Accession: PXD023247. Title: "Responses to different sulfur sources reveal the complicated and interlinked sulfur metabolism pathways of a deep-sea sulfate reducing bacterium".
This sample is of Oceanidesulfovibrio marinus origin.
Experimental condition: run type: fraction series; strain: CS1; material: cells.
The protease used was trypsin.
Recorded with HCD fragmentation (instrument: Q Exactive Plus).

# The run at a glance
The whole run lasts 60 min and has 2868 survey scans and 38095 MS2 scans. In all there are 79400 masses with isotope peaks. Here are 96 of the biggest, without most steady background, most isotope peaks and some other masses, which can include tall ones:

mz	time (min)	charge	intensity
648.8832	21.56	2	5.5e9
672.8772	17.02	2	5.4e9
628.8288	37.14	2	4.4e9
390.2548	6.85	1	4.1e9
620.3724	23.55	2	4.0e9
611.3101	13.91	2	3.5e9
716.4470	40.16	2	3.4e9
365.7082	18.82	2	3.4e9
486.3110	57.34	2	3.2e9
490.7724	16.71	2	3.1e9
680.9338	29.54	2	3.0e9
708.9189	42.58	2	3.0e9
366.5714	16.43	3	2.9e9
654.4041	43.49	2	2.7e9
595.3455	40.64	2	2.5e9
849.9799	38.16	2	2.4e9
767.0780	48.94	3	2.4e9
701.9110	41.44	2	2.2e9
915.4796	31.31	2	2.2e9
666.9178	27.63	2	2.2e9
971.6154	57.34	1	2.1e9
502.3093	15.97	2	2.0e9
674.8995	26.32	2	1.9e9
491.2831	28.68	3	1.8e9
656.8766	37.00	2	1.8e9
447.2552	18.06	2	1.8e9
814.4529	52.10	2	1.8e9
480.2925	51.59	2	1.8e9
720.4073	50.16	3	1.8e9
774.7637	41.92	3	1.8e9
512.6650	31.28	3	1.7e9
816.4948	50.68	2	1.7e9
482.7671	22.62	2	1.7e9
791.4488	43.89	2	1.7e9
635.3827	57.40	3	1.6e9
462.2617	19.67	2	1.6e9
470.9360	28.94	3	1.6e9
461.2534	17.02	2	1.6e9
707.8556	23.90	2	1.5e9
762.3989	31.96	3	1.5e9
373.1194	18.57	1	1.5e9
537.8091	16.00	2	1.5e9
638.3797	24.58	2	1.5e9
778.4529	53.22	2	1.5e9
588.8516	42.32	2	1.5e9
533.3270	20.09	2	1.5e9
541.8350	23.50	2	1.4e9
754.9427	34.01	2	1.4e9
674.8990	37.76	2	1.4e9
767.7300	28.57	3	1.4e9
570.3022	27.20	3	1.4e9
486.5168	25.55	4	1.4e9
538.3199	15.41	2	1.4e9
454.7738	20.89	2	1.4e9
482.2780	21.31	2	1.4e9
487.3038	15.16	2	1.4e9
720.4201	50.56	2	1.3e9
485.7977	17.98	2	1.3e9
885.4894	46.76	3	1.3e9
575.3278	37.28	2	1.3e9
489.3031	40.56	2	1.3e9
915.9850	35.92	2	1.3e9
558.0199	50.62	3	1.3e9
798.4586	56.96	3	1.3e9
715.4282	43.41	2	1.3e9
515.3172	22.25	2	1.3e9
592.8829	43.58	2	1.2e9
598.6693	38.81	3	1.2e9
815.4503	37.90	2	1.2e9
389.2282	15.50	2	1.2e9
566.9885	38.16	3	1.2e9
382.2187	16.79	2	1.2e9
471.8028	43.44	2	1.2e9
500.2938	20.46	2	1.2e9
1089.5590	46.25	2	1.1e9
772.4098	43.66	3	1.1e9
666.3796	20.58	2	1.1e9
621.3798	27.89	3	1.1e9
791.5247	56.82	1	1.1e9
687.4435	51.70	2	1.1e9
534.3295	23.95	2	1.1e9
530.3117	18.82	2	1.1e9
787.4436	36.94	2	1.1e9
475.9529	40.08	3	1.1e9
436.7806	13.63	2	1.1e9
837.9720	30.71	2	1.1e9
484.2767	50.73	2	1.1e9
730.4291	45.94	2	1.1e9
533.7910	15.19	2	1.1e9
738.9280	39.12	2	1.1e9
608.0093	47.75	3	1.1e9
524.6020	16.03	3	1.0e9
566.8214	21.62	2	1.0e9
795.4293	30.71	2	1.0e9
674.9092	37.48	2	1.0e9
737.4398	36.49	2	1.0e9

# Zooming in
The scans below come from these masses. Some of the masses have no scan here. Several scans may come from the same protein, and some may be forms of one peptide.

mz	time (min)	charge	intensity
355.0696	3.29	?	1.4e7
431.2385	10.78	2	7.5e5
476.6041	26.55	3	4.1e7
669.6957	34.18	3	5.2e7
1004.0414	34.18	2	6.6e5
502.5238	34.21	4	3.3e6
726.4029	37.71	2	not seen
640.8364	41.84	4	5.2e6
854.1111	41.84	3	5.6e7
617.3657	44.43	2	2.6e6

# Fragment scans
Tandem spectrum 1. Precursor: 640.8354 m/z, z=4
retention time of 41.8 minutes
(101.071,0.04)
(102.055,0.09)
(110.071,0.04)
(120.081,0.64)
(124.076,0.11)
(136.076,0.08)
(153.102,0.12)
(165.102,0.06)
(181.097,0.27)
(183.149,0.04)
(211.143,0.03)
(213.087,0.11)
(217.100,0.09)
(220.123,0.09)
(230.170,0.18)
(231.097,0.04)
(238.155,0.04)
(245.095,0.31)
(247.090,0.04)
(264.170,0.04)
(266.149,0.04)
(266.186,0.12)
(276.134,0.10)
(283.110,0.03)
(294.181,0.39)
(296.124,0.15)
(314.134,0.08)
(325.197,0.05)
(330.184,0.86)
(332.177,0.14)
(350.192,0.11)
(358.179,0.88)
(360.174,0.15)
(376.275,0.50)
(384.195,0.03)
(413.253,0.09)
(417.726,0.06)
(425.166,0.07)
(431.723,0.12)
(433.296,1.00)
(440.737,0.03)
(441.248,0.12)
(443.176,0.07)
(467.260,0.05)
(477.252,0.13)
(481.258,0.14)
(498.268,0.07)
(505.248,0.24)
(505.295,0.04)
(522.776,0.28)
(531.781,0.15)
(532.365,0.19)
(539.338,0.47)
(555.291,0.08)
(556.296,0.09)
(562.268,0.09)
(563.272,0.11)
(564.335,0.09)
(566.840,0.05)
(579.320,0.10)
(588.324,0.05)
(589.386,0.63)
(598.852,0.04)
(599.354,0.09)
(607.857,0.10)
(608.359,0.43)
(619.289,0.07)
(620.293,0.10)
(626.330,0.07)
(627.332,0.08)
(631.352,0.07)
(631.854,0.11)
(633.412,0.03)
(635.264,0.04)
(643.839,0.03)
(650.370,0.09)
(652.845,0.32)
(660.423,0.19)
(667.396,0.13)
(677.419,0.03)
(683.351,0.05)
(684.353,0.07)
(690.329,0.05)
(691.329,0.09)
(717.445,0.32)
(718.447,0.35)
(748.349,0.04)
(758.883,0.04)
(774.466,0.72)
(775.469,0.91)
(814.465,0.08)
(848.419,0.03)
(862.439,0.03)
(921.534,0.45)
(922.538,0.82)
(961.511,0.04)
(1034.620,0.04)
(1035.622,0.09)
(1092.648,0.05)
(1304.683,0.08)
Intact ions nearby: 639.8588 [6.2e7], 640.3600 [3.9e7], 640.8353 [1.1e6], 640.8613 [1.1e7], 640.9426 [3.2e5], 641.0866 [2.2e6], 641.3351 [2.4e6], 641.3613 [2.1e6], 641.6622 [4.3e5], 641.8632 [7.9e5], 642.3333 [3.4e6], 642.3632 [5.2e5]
Rank 1: [TMT6plex]-GFAHGYVTLEPDTEFQYK[TMT6plex]
Chance of being right: 0.99
Source protein: dTDP-4-dehydrorhamnose 3,5-epimerase (rfbC, A0A6P1ZQ69)
Ions assigned: 101.071 -> immonium Q, 102.055 -> immonium E, 110.071 -> immonium H, 120.081 -> immonium F, 136.076 -> immonium Y, 230.170 -> intact tag, 296.124 -> PDT-H2O internal, 314.134 -> PDT internal, 350.192 -> b(5) 2+, 376.275 -> y(1), 431.723 -> b(6) 2+, 443.176 -> EPDT internal, 481.258 -> b(7) 2+, 505.295 -> b(3), 522.776 -> y(6) 2+, 531.781 -> b(8) 2+, 539.338 -> y(2), 579.320 -> b(9)-H2O 2+, 588.324 -> b(9) 2+, 643.839 -> b(10)-H2O 2+, 650.370 -> y(3)-NH3, 652.845 -> b(10) 2+, 667.396 -> y(3), 758.883 -> b(12) 2+, 814.465 -> y(4), 862.439 -> b(6), 961.511 -> b(7), 1304.683 -> b(10)

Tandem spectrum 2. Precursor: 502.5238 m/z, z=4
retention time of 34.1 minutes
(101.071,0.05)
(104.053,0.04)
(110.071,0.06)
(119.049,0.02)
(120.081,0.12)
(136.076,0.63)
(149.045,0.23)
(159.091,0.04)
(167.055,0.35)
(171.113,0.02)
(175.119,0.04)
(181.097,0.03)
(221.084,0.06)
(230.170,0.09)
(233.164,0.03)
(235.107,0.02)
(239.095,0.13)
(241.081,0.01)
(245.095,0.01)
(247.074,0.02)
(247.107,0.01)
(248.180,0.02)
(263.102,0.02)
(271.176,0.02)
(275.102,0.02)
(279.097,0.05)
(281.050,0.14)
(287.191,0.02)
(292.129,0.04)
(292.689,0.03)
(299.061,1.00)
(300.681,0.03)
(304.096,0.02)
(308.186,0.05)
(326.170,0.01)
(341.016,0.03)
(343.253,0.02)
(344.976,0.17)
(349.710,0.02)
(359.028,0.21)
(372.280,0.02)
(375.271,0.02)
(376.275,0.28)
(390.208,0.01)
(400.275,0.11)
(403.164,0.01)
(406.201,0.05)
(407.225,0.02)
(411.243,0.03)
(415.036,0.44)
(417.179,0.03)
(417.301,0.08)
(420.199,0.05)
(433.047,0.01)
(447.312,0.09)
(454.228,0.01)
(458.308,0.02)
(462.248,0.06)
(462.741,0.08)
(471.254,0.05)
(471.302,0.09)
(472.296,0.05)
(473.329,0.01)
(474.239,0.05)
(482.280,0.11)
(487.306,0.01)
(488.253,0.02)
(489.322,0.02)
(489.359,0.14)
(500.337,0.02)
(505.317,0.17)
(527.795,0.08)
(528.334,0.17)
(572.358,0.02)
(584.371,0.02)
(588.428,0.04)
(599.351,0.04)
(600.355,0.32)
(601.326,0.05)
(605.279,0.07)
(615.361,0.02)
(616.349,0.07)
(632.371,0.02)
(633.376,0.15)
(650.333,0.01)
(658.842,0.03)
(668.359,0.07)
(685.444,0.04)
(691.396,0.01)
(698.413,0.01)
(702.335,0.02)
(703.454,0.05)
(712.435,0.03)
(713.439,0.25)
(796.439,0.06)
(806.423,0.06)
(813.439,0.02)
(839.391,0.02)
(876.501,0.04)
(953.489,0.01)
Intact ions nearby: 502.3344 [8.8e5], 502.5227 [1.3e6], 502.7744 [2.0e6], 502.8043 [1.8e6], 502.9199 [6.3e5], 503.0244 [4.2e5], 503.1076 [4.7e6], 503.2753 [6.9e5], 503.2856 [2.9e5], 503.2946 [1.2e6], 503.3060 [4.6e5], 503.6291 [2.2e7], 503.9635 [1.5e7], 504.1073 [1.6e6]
Rank 1: [TMT6plex]-GLQYDFIQDNHAK[TMT6plex]
Chance of being right: 0.99
Source protein: dTDP-4-dehydrorhamnose 3,5-epimerase (rfbC, A0A6P1ZQ69)
Ions assigned: 101.071 -> immonium Q, 110.071 -> immonium H, 120.081 -> immonium F, 136.076 -> immonium Y, 230.170 -> intact tag, 287.191 -> b(1), 292.689 -> y(3) 2+, 349.710 -> y(4) 2+, 372.280 -> a(2), 376.275 -> y(1), 400.275 -> b(2), 407.225 -> y(5) 2+, 447.312 -> y(2), 462.248 -> y(6)-H2O 2+, 462.741 -> y(6)-NH3 2+, 471.254 -> y(6) 2+, 500.337 -> a(3), 527.795 -> y(7) 2+, 528.334 -> b(3), 584.371 -> y(3), 601.326 -> y(8) 2+, 650.333 -> y(9)-NH3 2+, 658.842 -> y(9) 2+, 691.396 -> b(4), 698.413 -> y(4), 806.423 -> b(5), 813.439 -> y(5), 953.489 -> b(6)

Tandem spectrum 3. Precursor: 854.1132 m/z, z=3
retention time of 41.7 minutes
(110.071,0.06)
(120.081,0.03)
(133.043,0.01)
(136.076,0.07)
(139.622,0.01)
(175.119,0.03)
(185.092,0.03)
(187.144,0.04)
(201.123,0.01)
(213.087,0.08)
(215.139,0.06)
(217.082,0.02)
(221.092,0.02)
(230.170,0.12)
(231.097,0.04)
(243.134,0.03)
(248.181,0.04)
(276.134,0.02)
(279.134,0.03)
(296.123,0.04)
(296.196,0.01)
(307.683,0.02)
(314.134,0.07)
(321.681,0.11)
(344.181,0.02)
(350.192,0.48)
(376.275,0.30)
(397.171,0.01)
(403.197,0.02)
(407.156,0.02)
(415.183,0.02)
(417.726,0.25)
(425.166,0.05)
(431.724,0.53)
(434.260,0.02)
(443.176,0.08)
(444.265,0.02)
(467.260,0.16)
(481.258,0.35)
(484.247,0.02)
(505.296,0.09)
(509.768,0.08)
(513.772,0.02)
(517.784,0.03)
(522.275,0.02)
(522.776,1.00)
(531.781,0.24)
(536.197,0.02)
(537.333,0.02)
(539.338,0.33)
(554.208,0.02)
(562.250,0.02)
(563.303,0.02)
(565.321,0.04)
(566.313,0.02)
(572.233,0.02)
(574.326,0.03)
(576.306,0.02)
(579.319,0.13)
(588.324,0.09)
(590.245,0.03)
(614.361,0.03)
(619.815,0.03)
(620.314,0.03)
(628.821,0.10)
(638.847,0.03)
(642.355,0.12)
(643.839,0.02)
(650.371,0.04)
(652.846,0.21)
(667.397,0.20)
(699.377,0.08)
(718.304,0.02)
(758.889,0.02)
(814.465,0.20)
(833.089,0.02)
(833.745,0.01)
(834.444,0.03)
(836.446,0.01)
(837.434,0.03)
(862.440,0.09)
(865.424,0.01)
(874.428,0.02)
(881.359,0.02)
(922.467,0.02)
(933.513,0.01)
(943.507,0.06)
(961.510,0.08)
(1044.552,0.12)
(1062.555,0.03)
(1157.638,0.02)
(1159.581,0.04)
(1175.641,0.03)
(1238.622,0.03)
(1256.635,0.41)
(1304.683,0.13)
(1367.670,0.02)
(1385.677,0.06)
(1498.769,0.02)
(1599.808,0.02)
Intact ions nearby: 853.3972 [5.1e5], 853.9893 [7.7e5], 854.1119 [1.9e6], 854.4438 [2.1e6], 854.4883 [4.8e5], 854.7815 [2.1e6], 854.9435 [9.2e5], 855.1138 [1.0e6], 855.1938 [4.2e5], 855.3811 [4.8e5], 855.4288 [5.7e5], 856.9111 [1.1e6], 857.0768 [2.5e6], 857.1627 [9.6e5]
The same neutral mass as scan 1, at another charge and at about the same time. Recurring here: scan 1's b(10), b(10) 2+, b(12) 2+, y(1), y(2), y(3), y(4) and y(6) 2+.
Rank 1: [TMT6plex]-GFAHGYVTLEPDTEFQYK[TMT6plex]
Chance of being right: 0.99
Source protein: dTDP-4-dehydrorhamnose 3,5-epimerase (rfbC, A0A6P1ZQ69)
Ions assigned: 110.071 -> immonium H, 120.081 -> immonium F, 136.076 -> immonium Y, 185.092 -> PD-CO internal, 187.144 -> TL-CO internal, 201.123 -> VT internal, 213.087 -> PD internal, 215.139 -> TL internal, 217.082 -> DT internal, 221.092 -> GY internal, 230.170 -> intact tag, 231.097 -> TE internal, 243.134 -> LE internal, 276.134 -> FQ internal, 296.123 -> PDT-H2O internal, 314.134 -> PDT internal, 321.681 -> b(4) 2+, 344.181 -> TLE internal, 350.192 -> b(5) 2+, 376.275 -> y(1), 431.724 -> b(6) 2+, 434.260 -> b(2), 443.176 -> EPDT internal, 481.258 -> b(7) 2+, 505.296 -> b(3), 513.772 -> y(6)-H2O 2+, 522.776 -> y(6) 2+, 531.781 -> b(8) 2+, 539.338 -> y(2), 579.319 -> b(9)-H2O 2+, 588.324 -> b(9) 2+, 590.245 -> PDTEF internal, 614.361 -> a(4), 619.815 -> y(8)-H2O 2+, 620.314 -> y(8)-H2O 2+ iso1, 628.821 -> y(8) 2+, 642.355 -> b(4), 643.839 -> b(10)-H2O 2+, 650.371 -> y(3)-NH3, 652.846 -> b(10) 2+, 667.397 -> y(3), 699.377 -> b(5), 718.304 -> PDTEFQ internal, 758.889 -> b(12) 2+, 814.465 -> y(4), 834.444 -> a(6), 862.440 -> b(6), 922.467 -> y(13)-H2O 2+, 933.513 -> a(7), 943.507 -> y(5), 961.510 -> b(7), 1044.552 -> y(6), 1062.555 -> b(8), 1157.638 -> b(9)-H2O, 1159.581 -> y(7), 1175.641 -> b(9), 1238.622 -> y(8)-H2O, 1256.635 -> y(8), 1304.683 -> b(10), 1367.670 -> y(9)-H2O, 1385.677 -> y(9), 1498.769 -> y(10), 1599.808 -> y(11)

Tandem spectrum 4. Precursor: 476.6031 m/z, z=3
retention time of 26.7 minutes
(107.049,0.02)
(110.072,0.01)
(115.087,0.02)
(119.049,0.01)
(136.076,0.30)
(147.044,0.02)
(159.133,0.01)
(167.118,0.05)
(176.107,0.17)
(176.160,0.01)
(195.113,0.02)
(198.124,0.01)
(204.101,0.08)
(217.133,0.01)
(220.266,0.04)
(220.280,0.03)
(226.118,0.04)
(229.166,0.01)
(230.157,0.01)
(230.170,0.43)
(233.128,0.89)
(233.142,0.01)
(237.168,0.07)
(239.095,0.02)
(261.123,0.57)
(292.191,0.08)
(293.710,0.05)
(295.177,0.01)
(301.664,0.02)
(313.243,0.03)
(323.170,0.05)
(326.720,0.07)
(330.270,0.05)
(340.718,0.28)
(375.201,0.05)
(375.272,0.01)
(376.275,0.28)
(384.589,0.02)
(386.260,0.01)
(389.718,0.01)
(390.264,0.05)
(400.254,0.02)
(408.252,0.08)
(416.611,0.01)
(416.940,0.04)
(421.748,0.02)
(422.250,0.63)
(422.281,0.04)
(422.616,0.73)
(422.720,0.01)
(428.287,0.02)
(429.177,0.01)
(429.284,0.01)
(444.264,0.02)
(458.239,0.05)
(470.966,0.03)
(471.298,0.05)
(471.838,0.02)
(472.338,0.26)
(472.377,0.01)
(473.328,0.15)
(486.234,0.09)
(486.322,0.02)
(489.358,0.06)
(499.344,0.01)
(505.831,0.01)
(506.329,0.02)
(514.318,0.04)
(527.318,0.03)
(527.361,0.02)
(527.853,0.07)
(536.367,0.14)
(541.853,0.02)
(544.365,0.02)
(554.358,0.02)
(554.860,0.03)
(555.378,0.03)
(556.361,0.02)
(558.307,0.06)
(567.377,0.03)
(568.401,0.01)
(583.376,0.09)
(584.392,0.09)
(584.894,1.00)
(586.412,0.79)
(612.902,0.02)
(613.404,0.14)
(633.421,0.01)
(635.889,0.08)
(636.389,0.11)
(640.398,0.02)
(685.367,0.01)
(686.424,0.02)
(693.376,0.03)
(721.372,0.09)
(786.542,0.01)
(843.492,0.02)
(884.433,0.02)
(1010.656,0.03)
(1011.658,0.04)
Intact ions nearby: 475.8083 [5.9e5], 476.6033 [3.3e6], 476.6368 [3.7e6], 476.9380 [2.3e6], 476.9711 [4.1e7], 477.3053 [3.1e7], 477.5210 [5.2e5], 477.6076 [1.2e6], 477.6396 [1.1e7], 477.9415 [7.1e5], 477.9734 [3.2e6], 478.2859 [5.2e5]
Rank 1: [TMT6plex]-VDNYYAPK[TMT6plex]
Chance of being right: 0.90
Source protein: dTDP-4-dehydrorhamnose 3,5-epimerase (rfbC, A0A6P1ZQ69)
Ions assigned: 136.076 -> immonium Y, 230.170 -> intact tag, 237.168 -> y(2) 2+, 376.275 -> y(1), 444.264 -> b(2), 473.328 -> y(2), 544.365 -> y(3), 558.307 -> b(3), 693.376 -> a(4), 721.372 -> b(4), 884.433 -> b(5)

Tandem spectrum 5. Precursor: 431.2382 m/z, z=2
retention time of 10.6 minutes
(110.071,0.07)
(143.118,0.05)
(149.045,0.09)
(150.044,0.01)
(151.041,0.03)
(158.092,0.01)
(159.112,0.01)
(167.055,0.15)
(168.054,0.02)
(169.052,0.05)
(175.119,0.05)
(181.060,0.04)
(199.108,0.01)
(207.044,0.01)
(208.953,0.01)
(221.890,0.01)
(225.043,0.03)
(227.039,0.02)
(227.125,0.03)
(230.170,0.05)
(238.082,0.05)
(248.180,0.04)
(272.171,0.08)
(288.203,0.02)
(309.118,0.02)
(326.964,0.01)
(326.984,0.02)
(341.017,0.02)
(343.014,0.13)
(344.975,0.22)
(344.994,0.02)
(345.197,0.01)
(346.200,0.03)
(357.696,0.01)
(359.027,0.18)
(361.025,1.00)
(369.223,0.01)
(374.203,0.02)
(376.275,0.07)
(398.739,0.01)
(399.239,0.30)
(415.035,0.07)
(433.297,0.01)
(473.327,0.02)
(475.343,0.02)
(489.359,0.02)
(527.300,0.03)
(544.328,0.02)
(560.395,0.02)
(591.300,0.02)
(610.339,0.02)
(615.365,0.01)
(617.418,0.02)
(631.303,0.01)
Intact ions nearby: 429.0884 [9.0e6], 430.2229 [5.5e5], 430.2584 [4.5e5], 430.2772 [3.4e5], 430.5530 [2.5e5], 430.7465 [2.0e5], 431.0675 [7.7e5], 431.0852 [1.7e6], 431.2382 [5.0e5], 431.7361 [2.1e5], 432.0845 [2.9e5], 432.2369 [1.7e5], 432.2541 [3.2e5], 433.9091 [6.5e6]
Rank 1: none found

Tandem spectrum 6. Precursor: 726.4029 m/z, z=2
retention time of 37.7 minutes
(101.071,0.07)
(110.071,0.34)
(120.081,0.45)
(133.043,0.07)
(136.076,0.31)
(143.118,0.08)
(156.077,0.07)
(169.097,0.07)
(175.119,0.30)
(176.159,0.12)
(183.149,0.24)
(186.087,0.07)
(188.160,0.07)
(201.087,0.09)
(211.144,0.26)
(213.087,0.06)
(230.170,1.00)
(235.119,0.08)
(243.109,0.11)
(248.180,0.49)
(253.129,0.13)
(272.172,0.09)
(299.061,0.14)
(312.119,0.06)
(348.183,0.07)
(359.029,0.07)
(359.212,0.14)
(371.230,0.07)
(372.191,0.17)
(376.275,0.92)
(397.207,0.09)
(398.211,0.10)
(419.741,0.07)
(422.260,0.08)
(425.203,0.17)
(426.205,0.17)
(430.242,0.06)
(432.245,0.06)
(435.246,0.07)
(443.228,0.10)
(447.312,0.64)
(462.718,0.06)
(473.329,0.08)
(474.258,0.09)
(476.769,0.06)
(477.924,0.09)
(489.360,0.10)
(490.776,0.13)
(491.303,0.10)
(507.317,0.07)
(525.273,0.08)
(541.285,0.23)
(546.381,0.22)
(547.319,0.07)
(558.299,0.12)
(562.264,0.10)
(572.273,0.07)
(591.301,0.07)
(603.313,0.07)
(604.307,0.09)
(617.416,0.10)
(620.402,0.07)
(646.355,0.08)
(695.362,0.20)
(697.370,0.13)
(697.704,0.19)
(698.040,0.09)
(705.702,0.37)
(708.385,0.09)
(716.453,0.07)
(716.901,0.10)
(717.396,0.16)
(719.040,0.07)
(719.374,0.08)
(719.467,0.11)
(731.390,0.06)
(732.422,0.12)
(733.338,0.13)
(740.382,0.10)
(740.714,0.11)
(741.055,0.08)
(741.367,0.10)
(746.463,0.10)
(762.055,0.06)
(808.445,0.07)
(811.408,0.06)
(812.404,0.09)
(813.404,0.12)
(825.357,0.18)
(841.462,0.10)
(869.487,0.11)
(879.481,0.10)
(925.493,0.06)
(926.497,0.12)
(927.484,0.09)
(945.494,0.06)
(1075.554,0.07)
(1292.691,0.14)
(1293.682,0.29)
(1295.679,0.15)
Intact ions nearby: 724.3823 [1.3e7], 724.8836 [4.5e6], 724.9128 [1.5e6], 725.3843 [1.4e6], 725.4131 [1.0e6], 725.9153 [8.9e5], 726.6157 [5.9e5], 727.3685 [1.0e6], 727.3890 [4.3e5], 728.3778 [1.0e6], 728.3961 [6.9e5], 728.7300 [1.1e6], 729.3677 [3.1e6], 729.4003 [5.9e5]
Rank 1: [TMT6plex]-EMQDVLMK[TMT6plex]
Chance of being right: 0.90
Source protein: DUF169 domain-containing protein (DQK91_10965, A0A6P1ZIZ5)
Ions assigned: 101.071 -> immonium Q, 230.170 -> intact tag, 359.212 -> b(1), 376.275 -> y(1), 507.317 -> y(2), 620.402 -> y(3), 717.396 -> precursor-H2O 2+, 719.467 -> y(4), 733.338 -> b(4), 927.484 -> b(6)-H2O, 945.494 -> b(6)

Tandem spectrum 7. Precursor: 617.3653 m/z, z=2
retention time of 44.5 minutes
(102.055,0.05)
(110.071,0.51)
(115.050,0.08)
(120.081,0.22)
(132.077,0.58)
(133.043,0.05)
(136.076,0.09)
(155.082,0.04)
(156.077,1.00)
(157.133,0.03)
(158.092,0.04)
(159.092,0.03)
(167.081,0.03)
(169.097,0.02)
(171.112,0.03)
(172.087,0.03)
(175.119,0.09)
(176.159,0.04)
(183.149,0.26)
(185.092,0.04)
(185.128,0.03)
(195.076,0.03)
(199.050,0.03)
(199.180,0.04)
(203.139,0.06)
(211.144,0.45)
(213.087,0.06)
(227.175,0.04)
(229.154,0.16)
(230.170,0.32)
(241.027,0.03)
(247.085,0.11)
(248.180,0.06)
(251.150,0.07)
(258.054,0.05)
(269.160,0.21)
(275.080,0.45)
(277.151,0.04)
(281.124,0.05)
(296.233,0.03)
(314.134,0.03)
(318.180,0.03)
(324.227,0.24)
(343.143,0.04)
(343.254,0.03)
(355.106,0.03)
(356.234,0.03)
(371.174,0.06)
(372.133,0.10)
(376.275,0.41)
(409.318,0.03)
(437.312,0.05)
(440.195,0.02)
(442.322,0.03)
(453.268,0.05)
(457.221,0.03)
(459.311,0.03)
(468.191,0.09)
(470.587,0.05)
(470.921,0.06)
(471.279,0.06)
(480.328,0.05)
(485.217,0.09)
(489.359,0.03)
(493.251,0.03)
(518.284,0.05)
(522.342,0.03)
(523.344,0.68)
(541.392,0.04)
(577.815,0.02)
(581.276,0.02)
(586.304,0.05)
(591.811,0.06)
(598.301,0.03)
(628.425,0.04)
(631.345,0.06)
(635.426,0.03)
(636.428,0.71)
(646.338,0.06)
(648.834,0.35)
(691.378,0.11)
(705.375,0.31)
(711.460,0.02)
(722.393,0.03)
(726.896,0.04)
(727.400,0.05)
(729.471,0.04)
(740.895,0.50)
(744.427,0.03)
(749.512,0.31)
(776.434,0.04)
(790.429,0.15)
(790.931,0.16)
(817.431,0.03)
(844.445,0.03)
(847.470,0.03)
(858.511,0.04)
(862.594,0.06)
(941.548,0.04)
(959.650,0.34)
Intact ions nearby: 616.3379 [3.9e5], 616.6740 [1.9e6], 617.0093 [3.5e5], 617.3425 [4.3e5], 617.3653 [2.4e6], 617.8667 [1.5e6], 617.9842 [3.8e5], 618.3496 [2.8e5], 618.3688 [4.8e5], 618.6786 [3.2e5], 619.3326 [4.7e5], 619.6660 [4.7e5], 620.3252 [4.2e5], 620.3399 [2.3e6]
Rank 1: NC[Carbamidomethyl]PLIIFK[TMT6plex]
Chance of being right: 0.99
Source protein: DUF169 domain-containing protein (DQK91_10965, A0A6P1ZIZ5)
Ions assigned: 120.081 -> immonium F, 133.043 -> immonium C(cam), 230.170 -> intact tag, 247.085 -> a(2), 258.054 -> b(2)-NH3, 275.080 -> b(2), 324.227 -> PLI internal, 355.106 -> b(3)-NH3, 371.174 -> C[Carbamidomethyl]PL internal, 372.133 -> b(3), 376.275 -> y(1), 437.312 -> PLII internal, 457.221 -> a(4), 468.191 -> b(4)-NH3, 480.328 -> y(6) 2+, 485.217 -> b(4), 523.344 -> y(2), 581.276 -> b(5)-NH3, 598.301 -> b(5), 636.428 -> y(3), 749.512 -> y(4), 862.594 -> y(5), 959.650 -> y(6)

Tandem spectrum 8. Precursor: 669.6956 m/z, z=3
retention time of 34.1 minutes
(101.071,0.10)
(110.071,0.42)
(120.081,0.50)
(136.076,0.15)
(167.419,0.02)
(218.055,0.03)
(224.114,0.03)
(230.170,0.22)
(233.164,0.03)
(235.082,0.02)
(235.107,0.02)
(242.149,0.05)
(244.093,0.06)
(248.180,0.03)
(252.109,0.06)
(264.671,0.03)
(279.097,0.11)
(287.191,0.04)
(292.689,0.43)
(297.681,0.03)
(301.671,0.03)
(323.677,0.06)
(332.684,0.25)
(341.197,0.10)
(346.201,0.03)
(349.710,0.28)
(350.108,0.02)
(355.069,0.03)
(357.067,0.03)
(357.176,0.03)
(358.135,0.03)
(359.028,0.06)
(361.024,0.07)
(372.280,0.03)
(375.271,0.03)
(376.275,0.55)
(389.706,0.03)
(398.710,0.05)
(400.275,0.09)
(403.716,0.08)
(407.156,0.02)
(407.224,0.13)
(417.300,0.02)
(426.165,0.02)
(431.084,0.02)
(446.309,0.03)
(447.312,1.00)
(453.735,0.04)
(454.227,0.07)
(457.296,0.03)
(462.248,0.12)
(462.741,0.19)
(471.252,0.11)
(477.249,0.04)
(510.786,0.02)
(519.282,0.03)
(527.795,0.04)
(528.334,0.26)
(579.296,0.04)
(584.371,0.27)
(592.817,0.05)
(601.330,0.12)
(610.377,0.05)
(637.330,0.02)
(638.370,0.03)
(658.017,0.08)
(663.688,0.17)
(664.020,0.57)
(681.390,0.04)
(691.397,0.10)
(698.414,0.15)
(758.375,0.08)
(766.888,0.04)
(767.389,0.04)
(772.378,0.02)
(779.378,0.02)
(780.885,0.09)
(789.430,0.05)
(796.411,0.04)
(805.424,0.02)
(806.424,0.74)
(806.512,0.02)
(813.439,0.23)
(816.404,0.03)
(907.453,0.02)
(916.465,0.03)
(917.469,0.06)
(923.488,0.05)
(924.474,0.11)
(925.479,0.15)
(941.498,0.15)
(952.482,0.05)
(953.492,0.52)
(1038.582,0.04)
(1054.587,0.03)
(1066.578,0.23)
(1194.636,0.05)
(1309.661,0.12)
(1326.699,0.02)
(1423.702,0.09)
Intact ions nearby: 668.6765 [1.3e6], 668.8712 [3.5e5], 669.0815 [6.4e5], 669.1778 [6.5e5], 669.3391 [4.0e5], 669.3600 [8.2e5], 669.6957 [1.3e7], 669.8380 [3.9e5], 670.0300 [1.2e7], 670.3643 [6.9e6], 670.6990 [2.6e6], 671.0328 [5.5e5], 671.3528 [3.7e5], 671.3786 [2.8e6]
The same neutral mass as scan 2, at another charge and at about the same time. The peaks in common include that scan's y(3) 2+, y(4), y(4) 2+, y(5), y(5) 2+, y(6) 2+, y(7) 2+ and y(8) 2+.
Rank 1: [TMT6plex]-GLQYDFIQDNHAK[TMT6plex]
Chance of being right: 0.99
Source protein: dTDP-4-dehydrorhamnose 3,5-epimerase (rfbC, A0A6P1ZQ69)
Ions assigned: 101.071 -> immonium Q, 110.071 -> immonium H, 120.081 -> immonium F, 136.076 -> immonium Y, 224.114 -> NH-CO internal, 230.170 -> intact tag, 242.149 -> LQ internal, 244.093 -> QD internal, 252.109 -> NH internal, 279.097 -> YD internal, 287.191 -> b(1), 292.689 -> y(3) 2+, 341.197 -> y(4)-NH3 2+, 349.710 -> y(4) 2+, 357.176 -> IQD internal, 358.135 -> QDN internal, 372.280 -> a(2), 376.275 -> y(1), 398.710 -> y(5)-NH3 2+, 400.275 -> b(2), 407.156 -> QYD internal, 407.224 -> y(5) 2+, 426.165 -> YDF internal, 447.312 -> y(2), 462.248 -> y(6)-H2O 2+, 462.741 -> y(6)-NH3 2+, 471.252 -> y(6) 2+, 519.282 -> y(7)-NH3 2+, 527.795 -> y(7) 2+, 528.334 -> b(3), 584.371 -> y(3), 592.817 -> y(8)-NH3 2+, 601.330 -> y(8) 2+, 663.688 -> precursor-H2O 3+, 664.020 -> precursor-NH3 3+, 681.390 -> y(4)-NH3, 691.397 -> b(4), 698.414 -> y(4), 772.378 -> b(11)-NH3 2+, 780.885 -> b(11) 2+, 796.411 -> y(5)-NH3, 806.424 -> b(5), 813.439 -> y(5), 816.404 -> b(12) 2+, 923.488 -> y(6)-H2O, 924.474 -> y(6)-NH3, 941.498 -> y(6), 953.492 -> b(6), 1038.582 -> a(7), 1054.587 -> y(7), 1066.578 -> b(7), 1194.636 -> b(8), 1309.661 -> b(9), 1423.702 -> b(10)

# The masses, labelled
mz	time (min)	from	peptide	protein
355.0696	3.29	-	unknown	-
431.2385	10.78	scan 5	unknown	-
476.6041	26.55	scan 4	[TMT6plex]-VDNYYAPK[TMT6plex]	rfbC
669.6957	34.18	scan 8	[TMT6plex]-GLQYDFIQDNHAK[TMT6plex]	rfbC
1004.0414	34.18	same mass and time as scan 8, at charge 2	[TMT6plex]-GLQYDFIQDNHAK[TMT6plex]	rfbC
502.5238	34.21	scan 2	[TMT6plex]-GLQYDFIQDNHAK[TMT6plex]	rfbC
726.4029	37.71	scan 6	[TMT6plex]-EMQDVLMK[TMT6plex]	DUF169 domain-containing protein (A0A6P1ZIZ5)
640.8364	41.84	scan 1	[TMT6plex]-GFAHGYVTLEPDTEFQYK[TMT6plex]	rfbC
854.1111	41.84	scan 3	[TMT6plex]-GFAHGYVTLEPDTEFQYK[TMT6plex]	rfbC
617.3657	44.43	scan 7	NC[Carbamidomethyl]PLIIFK[TMT6plex]	DUF169 domain-containing protein (A0A6P1ZIZ5)

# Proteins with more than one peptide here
- Scans 1, 2, 3, 4 and 8: 3 peptides of dTDP-4-dehydrorhamnose 3,5-epimerase (rfbC, A0A6P1ZQ69). These scans cover residues 39-51 and 115-140 of its 185 residues.
- Scans 6 and 7: 2 peptides of DUF169 domain-containing protein (DQK91_10965, A0A6P1ZIZ5). These scans cover residues 5-12 and 248-255 of its 258 residues.